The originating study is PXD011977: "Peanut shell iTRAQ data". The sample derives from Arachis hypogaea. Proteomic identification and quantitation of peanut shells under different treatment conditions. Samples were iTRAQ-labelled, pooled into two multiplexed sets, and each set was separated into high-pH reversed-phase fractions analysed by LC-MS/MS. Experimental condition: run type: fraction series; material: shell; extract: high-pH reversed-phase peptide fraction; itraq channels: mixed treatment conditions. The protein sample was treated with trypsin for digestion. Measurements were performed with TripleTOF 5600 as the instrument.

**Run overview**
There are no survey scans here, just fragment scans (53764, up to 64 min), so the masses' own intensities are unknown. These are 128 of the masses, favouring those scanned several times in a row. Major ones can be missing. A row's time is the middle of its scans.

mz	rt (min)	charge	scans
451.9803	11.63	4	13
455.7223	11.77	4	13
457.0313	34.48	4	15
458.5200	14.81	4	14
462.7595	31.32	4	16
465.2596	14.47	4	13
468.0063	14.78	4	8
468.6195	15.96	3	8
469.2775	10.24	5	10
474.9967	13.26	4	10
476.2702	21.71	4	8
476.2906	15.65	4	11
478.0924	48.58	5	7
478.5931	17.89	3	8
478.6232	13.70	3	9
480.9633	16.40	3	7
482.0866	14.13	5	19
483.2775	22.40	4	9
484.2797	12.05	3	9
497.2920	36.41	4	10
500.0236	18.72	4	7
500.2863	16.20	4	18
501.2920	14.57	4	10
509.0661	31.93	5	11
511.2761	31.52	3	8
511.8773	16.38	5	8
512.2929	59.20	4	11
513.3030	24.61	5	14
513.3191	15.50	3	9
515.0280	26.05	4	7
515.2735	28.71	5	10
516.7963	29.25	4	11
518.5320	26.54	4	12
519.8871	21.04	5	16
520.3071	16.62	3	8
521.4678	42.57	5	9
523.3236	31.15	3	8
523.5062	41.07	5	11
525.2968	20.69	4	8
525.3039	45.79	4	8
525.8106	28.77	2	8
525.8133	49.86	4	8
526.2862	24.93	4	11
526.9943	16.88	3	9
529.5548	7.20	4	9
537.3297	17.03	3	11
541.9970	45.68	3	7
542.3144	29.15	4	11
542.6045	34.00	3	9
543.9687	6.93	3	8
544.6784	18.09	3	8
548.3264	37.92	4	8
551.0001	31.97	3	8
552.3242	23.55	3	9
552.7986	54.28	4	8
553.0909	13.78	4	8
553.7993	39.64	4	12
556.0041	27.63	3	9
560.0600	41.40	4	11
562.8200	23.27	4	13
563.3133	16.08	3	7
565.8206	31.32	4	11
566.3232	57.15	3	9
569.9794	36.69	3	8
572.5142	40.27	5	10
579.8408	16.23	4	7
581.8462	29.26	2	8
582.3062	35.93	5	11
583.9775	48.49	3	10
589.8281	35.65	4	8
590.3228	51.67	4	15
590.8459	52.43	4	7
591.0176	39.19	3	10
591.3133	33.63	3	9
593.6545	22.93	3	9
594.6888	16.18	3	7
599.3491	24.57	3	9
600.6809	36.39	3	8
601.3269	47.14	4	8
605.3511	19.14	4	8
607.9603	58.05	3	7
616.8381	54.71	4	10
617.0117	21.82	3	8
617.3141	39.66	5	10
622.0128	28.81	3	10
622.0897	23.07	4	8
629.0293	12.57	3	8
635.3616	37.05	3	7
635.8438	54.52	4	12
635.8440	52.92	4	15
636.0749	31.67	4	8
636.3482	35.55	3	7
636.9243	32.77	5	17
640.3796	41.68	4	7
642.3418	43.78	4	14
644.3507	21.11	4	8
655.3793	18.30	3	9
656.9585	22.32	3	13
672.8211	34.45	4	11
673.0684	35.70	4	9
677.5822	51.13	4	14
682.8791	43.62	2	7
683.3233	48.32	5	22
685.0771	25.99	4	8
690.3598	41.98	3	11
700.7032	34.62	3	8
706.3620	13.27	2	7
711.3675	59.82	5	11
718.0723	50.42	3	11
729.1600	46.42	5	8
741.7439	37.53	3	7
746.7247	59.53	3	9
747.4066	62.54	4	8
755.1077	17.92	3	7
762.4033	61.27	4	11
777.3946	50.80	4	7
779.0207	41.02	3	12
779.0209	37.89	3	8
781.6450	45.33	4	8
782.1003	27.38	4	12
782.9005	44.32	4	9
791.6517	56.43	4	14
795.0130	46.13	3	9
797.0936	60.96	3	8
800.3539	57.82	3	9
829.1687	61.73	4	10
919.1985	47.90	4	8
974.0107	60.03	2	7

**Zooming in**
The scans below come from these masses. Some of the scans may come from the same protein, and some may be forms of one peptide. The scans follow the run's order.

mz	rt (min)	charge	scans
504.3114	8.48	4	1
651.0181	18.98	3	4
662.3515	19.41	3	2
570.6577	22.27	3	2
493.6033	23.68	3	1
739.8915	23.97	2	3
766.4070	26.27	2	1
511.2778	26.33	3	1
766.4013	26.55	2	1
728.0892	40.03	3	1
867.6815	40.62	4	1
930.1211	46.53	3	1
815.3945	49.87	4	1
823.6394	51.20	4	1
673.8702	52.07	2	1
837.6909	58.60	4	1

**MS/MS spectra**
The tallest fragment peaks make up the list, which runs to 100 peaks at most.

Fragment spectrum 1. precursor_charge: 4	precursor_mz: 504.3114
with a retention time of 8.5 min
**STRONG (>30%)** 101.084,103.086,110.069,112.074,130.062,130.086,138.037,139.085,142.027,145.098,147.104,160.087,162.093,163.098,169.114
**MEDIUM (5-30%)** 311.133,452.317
Plausible peptides:
* [iTRAQ8plex]-SIRVETLK[iTRAQ8plex]FILS (low, 60%)
Peak assignments: nothing assigned

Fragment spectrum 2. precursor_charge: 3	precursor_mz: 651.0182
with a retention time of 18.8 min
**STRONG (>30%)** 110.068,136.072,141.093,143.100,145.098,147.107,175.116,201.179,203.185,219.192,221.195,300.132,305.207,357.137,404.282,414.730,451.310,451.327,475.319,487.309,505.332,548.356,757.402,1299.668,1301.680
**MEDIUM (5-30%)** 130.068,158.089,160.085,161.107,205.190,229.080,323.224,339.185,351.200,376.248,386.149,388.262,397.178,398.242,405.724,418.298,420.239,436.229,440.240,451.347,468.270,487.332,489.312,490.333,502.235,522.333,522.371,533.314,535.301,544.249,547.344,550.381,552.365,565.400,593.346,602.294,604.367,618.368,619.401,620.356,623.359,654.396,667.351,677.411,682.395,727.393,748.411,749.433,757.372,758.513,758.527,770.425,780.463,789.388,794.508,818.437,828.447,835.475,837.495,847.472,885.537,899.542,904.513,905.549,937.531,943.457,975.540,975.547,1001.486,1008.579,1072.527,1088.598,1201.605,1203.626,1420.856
Plausible peptides:
* [iTRAQ8plex]-LSM[Oxidation]LSDRTM[Oxidation]EK[iTRAQ8plex] (very low, 35%)
Peak assignments: {"y1": 451.310, "y3": 727.393, "y4": 828.447, "y4++": 414.730, "y8": 1299.668, "b1": 418.298, "b2": 505.332, "y4-H2O++": 405.724, "b2-H2O": 487.309}

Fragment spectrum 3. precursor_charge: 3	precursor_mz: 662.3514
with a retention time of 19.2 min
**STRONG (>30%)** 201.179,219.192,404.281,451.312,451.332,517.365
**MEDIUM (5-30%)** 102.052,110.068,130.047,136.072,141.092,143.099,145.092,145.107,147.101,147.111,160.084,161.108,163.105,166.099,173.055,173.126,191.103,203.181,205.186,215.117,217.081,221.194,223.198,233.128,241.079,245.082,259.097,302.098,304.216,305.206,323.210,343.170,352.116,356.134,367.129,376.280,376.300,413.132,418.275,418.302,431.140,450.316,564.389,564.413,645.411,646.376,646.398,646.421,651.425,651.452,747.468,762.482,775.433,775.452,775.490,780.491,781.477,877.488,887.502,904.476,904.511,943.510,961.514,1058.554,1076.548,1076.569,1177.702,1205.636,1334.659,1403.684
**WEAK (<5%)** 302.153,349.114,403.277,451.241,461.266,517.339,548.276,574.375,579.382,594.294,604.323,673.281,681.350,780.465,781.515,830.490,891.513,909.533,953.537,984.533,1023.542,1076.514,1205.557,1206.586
Plausible peptides:
* [iTRAQ8plex]-VLEEEGDEESLK[iTRAQ8plex] (very high, 99%)
Peak assignments: {"y1": 451.312, "y2": 564.413, "y3": 651.425, "y4": 780.465, "y5": 909.533, "b1": 404.281, "b2": 517.365, "b3": 646.398, "b4": 775.452, "b5": 904.476, "b6": 961.514, "b7": 1076.548, "y4-H2O": 762.482, "y5-H2O": 891.513, "b6-H2O": 943.510, "a1": 376.280, "internal EGD": 302.098, "internal EEGD": 431.140}

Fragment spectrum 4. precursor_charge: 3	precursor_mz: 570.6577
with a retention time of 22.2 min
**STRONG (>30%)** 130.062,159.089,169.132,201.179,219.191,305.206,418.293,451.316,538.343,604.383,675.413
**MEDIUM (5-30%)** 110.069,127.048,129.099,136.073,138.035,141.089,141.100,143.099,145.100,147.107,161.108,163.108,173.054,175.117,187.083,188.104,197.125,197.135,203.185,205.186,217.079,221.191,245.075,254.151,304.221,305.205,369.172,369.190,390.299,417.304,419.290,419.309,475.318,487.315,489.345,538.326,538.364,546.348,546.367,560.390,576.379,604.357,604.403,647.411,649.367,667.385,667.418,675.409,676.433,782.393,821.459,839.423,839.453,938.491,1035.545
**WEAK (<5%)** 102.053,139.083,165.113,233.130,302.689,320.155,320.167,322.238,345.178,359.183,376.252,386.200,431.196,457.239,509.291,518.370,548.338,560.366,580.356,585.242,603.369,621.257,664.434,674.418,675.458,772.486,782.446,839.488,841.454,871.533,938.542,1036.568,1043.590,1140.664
Plausible peptides:
* [iTRAQ8plex]-IWAPVGDESK[iTRAQ8plex] (very high, 99%)
Peak assignments: {"y1": 451.316, "y2": 538.343, "y3": 667.385, "y5": 839.453, "y6": 938.491, "y7": 1035.545, "b1": 418.293, "b2": 604.383, "b3": 675.413, "b5": 871.533, "b7": 1043.590, "y3-H2O": 649.367, "a1": 390.299, "a2": 576.379, "a3": 647.411, "imm. W": 159.089}

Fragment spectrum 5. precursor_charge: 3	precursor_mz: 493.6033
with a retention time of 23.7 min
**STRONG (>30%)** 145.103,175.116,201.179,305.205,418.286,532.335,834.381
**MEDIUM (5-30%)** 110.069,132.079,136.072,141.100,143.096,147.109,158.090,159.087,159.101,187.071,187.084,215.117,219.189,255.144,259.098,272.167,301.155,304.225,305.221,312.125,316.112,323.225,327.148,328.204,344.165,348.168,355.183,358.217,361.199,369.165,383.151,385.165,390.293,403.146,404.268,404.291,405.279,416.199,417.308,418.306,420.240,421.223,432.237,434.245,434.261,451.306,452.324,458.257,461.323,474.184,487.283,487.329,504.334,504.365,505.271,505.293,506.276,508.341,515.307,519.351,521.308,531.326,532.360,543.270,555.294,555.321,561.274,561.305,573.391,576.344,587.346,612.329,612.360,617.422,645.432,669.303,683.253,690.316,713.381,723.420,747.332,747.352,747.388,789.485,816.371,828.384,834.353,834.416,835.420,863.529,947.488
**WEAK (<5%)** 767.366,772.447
Plausible peptides:
* [iTRAQ8plex]-LNISGEEAWR (very high, 99%)
Peak assignments: {"y1": 175.116, "y2": 361.199, "y3": 432.237, "y4": 561.274, "y5": 690.316, "y6": 747.332, "y7": 834.381, "b2": 532.335, "b3": 645.432, "b5": 789.485, "y1-NH3": 158.090, "y2-NH3": 344.165, "y4-H2O": 543.270, "y7-H2O": 816.371, "b2-NH3": 515.307, "b5-NH3": 772.447, "a3": 617.422, "internal GEE": 316.112, "internal SGEE": 403.146}

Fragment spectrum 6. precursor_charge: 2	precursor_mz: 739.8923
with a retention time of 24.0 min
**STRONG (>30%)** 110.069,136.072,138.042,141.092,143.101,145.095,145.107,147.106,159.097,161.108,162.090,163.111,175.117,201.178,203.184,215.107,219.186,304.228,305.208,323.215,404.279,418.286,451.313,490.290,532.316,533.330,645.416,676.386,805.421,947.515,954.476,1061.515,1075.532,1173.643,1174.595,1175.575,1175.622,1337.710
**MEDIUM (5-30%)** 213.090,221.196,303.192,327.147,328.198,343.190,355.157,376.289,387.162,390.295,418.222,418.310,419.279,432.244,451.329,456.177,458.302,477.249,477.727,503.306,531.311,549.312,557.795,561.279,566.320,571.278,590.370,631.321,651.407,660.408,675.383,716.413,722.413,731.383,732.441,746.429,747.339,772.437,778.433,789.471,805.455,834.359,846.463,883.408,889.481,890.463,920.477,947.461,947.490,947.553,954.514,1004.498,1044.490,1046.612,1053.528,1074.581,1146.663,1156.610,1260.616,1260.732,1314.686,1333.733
Same neutral mass as scan 5, in a different charge state and at about the same time. The peaks in common include scan 5's b5, y1, y4 and y6.
Plausible peptides:
* [iTRAQ8plex]-LNISGEEAWR (high, 90%)
Peak assignments: {"y1": 175.117, "y4": 561.279, "y6": 747.339, "y7": 834.359, "y8": 947.461, "y9": 1061.515, "b1": 418.286, "b3": 645.416, "b4": 732.441, "b5": 789.471, "y9-NH3": 1044.490, "b5-NH3": 772.437, "a1": 390.295, "prec-NH3++": 731.383, "intact tag": 305.208}

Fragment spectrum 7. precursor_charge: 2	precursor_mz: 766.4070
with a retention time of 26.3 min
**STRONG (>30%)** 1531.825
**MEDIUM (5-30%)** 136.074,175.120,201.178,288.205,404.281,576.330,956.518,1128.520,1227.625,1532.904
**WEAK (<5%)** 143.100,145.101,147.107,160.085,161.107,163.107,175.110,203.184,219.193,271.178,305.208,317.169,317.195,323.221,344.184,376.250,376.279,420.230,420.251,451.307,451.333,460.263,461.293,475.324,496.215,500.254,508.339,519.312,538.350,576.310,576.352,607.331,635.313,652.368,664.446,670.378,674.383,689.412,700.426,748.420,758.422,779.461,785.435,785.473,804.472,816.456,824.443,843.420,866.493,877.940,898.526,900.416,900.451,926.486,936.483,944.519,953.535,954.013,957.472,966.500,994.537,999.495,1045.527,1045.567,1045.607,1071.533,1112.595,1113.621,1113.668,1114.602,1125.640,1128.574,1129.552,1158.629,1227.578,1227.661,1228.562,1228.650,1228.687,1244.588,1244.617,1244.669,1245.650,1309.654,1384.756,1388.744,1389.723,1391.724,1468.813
Plausible peptides:
* [iTRAQ8plex]-VGDINYYDIR (very high, 98%)
Peak assignments: {"y1": 175.120, "y2": 288.205, "y9": 1128.520, "b1": 404.281, "b2": 461.293, "b3": 576.330, "b4": 689.412, "b8": 1244.617, "y2-NH3": 271.178, "b5-H2O": 785.435, "b8-NH3": 1227.578, "a1": 376.279, "imm. Y": 136.074}

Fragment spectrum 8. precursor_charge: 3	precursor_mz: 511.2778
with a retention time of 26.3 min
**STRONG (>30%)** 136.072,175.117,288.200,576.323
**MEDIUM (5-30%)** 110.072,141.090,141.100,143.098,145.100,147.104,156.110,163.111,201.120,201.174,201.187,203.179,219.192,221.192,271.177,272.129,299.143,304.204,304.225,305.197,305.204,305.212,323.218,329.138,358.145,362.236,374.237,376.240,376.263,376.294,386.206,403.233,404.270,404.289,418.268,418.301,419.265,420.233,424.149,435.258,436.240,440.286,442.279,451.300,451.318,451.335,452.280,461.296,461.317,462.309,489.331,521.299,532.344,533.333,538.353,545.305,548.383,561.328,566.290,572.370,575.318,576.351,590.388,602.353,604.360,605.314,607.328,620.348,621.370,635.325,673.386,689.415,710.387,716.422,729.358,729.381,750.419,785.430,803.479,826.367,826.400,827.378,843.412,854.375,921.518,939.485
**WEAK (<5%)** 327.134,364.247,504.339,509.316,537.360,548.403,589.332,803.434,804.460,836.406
The same neutral mass as scan 7, at another charge and at about the same time. Shared peaks include that scan's b2, b3, b4, y1 and y2.
Plausible peptides:
* [iTRAQ8plex]-VGDINYYDIR (very high, 99%)
Peak assignments: {"y1": 175.117, "y2": 288.200, "y3": 403.233, "y4": 566.290, "y5": 729.358, "y6": 843.412, "b2": 461.296, "b3": 576.323, "b4": 689.415, "y2-NH3": 271.177, "y3-NH3": 386.206, "y6-NH3": 826.367, "b5-H2O": 785.430, "imm. Y": 136.072, "intact tag": 305.212}

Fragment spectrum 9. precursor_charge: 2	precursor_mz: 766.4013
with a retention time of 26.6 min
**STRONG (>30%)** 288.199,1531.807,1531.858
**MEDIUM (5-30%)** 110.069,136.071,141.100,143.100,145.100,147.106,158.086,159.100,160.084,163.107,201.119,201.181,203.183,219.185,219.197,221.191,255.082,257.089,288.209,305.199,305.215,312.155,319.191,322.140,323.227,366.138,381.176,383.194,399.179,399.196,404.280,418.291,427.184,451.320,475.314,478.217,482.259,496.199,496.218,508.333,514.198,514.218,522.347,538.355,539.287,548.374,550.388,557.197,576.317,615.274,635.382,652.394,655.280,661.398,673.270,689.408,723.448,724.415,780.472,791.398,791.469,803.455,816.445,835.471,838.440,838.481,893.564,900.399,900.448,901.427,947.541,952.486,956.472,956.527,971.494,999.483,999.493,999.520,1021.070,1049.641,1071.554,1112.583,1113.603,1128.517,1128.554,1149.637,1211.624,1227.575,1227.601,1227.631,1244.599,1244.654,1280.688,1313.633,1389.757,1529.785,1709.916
Same precursor as scan 7 and at about the same time. Recurring here: scan 7's b1, b3, b4, b8, y2 and y9.
Plausible peptides:
* [iTRAQ8plex]-VGDINYYDIR (high, 90%)
Peak assignments: {"y2": 288.199, "y7": 956.472, "y9": 1128.517, "b1": 404.280, "b3": 576.317, "b4": 689.408, "b5": 803.455, "b8": 1244.599, "b8-NH3": 1227.575}

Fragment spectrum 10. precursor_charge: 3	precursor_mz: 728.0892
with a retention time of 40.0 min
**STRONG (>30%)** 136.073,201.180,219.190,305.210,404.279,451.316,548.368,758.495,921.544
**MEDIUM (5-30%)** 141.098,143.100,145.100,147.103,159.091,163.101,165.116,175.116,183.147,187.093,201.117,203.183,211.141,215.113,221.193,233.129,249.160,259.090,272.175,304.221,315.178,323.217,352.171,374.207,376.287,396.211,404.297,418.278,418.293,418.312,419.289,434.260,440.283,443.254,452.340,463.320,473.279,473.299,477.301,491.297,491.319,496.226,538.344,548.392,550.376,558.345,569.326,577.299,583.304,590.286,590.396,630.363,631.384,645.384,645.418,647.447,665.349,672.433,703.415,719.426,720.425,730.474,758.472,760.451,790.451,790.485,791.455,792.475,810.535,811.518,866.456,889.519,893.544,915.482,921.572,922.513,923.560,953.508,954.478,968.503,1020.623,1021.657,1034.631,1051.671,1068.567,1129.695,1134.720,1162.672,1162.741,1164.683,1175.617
Plausible peptides:
* [iTRAQ8plex]-VSPGIYLQPLYVPK[iTRAQ8plex] (very high, 99%)
Peak assignments: {"y1": 451.316, "y2": 548.368, "y3": 647.447, "y6": 1020.623, "y8++": 631.384, "b1": 404.279, "b2": 491.319, "b4": 645.384, "b5": 758.472, "b6": 921.544, "b7": 1034.631, "b8": 1162.672, "b2-H2O": 473.299, "a1": 376.287, "a2": 463.320, "a5": 730.474, "internal PLY": 374.207, "imm. Y": 136.073, "intact tag": 305.210}

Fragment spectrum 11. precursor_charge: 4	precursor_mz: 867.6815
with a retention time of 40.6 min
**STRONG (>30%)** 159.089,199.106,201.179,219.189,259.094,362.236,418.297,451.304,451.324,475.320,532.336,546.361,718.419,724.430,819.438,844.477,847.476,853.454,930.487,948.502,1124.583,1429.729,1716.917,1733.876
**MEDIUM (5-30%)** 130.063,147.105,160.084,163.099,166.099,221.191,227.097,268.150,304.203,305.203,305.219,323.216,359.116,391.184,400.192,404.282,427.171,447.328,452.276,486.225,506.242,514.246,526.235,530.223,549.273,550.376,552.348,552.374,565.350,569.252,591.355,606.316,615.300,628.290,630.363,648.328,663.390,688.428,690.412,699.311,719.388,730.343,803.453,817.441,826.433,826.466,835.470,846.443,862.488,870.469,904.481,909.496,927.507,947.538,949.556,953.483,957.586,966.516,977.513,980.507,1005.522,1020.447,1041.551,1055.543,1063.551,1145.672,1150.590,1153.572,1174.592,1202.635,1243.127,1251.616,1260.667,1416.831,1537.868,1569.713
Plausible peptides:
* [iTRAQ8plex]-GIGWETPELNDEVTVHYVGTLEDGTK[iTRAQ8plex] (high, 90%)
Peak assignments: {"y1": 451.324, "y2": 552.374, "y3++": 305.203, "y5": 853.454, "y20++": 1260.667, "b1": 362.236, "b2": 475.320, "b3": 532.336, "b4": 718.419, "b5": 847.476, "b6": 948.502, "b8": 1174.592, "b20++": 1251.616, "b6-H2O": 930.487, "b20-NH3++": 1243.127, "a2": 447.328, "imm. W": 159.089}

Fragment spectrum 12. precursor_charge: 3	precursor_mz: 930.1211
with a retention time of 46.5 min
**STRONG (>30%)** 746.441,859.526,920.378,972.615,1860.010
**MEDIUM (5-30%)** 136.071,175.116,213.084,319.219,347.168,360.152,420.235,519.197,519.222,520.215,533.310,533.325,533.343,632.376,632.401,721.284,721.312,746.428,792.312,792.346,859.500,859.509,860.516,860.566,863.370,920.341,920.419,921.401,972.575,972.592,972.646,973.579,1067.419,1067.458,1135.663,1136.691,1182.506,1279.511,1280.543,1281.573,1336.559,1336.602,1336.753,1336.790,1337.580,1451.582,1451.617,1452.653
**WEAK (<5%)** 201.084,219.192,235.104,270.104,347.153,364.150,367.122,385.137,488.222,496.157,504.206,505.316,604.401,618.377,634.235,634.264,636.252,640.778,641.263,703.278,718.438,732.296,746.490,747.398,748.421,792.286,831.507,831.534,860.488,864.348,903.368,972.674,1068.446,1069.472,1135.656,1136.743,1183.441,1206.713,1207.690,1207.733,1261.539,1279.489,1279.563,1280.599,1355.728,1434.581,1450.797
Plausible peptides: no reliable match

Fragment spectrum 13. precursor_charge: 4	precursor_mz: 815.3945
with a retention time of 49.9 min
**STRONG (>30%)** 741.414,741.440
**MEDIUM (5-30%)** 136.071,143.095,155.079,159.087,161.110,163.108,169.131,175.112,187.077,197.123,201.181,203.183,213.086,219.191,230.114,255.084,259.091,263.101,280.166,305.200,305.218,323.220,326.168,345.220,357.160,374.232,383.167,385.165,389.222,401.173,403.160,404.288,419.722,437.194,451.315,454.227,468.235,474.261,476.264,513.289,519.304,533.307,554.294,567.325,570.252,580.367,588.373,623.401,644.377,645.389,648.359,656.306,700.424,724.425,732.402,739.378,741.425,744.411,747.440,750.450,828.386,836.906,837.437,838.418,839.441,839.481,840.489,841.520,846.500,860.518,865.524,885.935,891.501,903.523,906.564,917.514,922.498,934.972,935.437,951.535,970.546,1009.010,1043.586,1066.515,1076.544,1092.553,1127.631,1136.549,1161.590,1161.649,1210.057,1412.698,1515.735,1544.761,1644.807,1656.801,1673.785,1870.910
Plausible peptides:
* [iTRAQ8plex]-VDEVLGEDHNMEPVFDGTEVPGLEGLR at M+1 (moderate, 70%)
* [iTRAQ8plex]-VDEVLGEDHN[Deamidated]MEPVFDGTEVPGLEGLR (very low, 5%)
Either deamidation, or the instrument picked a heavier isotope.
Peak assignments (top candidate): {"y3": 345.220, "y4": 474.261, "y6": 644.377, "y7": 741.425, "y8": 840.489, "b1": 404.288, "b2": 519.304, "b3": 648.359, "b5": 860.518, "b6": 917.514, "b8": 1161.590, "b10": 1412.698, "b12++": 836.906, "y9-H2O": 951.535, "y9-H2O++": 476.264, "b12-NH3++": 828.386}

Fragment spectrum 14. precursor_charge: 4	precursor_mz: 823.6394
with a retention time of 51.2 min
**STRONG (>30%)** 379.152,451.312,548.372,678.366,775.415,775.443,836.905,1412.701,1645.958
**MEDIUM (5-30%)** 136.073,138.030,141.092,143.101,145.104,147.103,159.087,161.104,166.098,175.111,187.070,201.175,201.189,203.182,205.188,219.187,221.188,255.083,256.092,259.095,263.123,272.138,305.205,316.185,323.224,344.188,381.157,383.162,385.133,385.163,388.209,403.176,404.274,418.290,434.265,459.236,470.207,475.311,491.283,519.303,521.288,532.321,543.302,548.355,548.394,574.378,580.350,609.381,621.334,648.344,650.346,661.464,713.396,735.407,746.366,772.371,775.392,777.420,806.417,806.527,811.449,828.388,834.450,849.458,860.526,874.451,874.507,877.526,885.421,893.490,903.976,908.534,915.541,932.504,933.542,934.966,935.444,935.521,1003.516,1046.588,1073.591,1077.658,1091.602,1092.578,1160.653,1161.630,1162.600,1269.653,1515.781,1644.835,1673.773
Plausible peptides:
* [iTRAQ8plex]-VDEVLGEDHNMEPVFDGTEVPGLEGFR (high, 90%)
Peak assignments: {"y5": 621.334, "y6": 678.366, "y7": 775.415, "y7++": 388.209, "y9": 1003.516, "b1": 404.274, "b2": 519.303, "b3": 648.344, "b10": 1412.701, "b11++": 772.371, "b12++": 836.905, "b13++": 885.421, "b14++": 934.966, "b12-NH3++": 828.388}

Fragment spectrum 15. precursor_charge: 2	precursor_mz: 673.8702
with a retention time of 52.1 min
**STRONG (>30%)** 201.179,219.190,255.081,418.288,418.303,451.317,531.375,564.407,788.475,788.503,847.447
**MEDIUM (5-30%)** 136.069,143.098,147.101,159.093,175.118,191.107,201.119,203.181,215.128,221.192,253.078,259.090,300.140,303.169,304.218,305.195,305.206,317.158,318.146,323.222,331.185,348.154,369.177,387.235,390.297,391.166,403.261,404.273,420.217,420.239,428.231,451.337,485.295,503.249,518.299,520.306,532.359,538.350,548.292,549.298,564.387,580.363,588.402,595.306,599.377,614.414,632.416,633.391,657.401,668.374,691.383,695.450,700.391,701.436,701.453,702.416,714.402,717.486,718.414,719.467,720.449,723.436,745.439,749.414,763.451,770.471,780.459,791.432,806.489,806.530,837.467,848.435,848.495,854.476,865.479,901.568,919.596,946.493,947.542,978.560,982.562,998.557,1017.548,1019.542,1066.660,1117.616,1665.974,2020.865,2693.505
Plausible peptides: no peptide assigned

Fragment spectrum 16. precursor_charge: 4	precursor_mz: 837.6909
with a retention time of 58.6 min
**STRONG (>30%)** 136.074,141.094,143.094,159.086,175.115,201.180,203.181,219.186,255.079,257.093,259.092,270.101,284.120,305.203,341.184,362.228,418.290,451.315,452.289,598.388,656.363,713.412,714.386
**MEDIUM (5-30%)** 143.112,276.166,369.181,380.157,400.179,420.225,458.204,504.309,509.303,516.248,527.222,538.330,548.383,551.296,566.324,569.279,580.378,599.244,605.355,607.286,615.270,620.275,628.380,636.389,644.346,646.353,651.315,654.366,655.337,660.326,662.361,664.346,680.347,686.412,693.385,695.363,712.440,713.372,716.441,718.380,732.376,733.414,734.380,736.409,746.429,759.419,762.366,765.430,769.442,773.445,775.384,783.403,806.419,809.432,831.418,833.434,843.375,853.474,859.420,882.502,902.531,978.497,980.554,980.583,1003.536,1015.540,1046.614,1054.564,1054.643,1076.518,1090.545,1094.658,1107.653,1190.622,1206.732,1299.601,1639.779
Plausible peptides:
* [iTRAQ8plex]-FNFPIGLLPNGVLSYELDPSTGNFK[iTRAQ8plex] (high, 90%)
Peak assignments: {"y1": 451.315, "y2": 598.388, "y3": 712.440, "y4": 769.442, "y7": 1054.564, "y12++": 831.418, "b1": 452.289, "b2": 566.324, "b6": 980.554, "b8": 1206.732, "y2-H2O": 580.378, "y5-NH3": 853.474, "a2": 538.330, "imm. Y": 136.074}

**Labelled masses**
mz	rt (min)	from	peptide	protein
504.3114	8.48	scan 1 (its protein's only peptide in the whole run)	[iTRAQ8plex]-SIRVETLK[iTRAQ8plex]FILS (uncertain)	BHLH domain-containing protein (A0A445ARI1), if the peptide is right (rests on one peptide)
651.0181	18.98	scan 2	[iTRAQ8plex]-LSM[Oxidation]LSDRTM[Oxidation]EK[iTRAQ8plex] (only a guess)	Polyribonucleotide nucleotidyltransferase 2, mitochondrial (A0A445D3J6), if the peptide is right
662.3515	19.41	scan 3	[iTRAQ8plex]-VLEEEGDEESLK[iTRAQ8plex]	Polyribonucleotide nucleotidyltransferase 2, mitochondrial (A0A445D3J6)
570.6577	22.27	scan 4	[iTRAQ8plex]-IWAPVGDESK[iTRAQ8plex]	Polyribonucleotide nucleotidyltransferase 2, mitochondrial (A0A445D3J6)
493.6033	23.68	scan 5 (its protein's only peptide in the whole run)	[iTRAQ8plex]-LNISGEEAWR	G-patch domain-containing protein (A0A444ZHL7) (rests on one peptide)
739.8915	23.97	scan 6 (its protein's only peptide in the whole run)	[iTRAQ8plex]-LNISGEEAWR	G-patch domain-containing protein (A0A444ZHL7) (rests on one peptide)
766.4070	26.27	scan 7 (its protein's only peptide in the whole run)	[iTRAQ8plex]-VGDINYYDIR	Carboxypeptidase (A0A444XSB2) (rests on one peptide)
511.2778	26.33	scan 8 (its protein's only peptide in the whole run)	[iTRAQ8plex]-VGDINYYDIR	Carboxypeptidase (A0A444XSB2) (rests on one peptide)
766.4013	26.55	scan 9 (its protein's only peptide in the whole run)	[iTRAQ8plex]-VGDINYYDIR	Carboxypeptidase (A0A444XSB2) (rests on one peptide)
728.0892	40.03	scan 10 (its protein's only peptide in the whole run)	[iTRAQ8plex]-VSPGIYLQPLYVPK[iTRAQ8plex]	Pectinesterase (A0A444X8G1) (rests on one peptide)
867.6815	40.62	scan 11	[iTRAQ8plex]-GIGWETPELNDEVTVHYVGTLEDGTK[iTRAQ8plex]	peptidylprolyl isomerase (A0A445CXL3)
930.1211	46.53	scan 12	no label	-
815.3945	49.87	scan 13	[iTRAQ8plex]-VDEVLGEDHNMEPVFDGTEVPGLEGLR at M+1 (uncertain)	a variant or close relative of Uncharacterized protein (A0A445C9R9), if the peptide is right
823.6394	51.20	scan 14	[iTRAQ8plex]-VDEVLGEDHNMEPVFDGTEVPGLEGFR	Uncharacterized protein (A0A445C9R9)
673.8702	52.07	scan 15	no label	-
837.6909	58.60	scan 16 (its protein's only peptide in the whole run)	[iTRAQ8plex]-FNFPIGLLPNGVLSYELDPSTGNFK[iTRAQ8plex]	DUF538 domain-containing protein (A0A445E886) (rests on one peptide)

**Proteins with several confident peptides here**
- Scans 3 and 4: 2 peptides of Polyribonucleotide nucleotidyltransferase 2, mitochondrial (Ahy_A05g023460, A0A445D3J6). These scans cover residues 330-341 and 804-813 of its 1005 residues. Scan 2 may belong here too.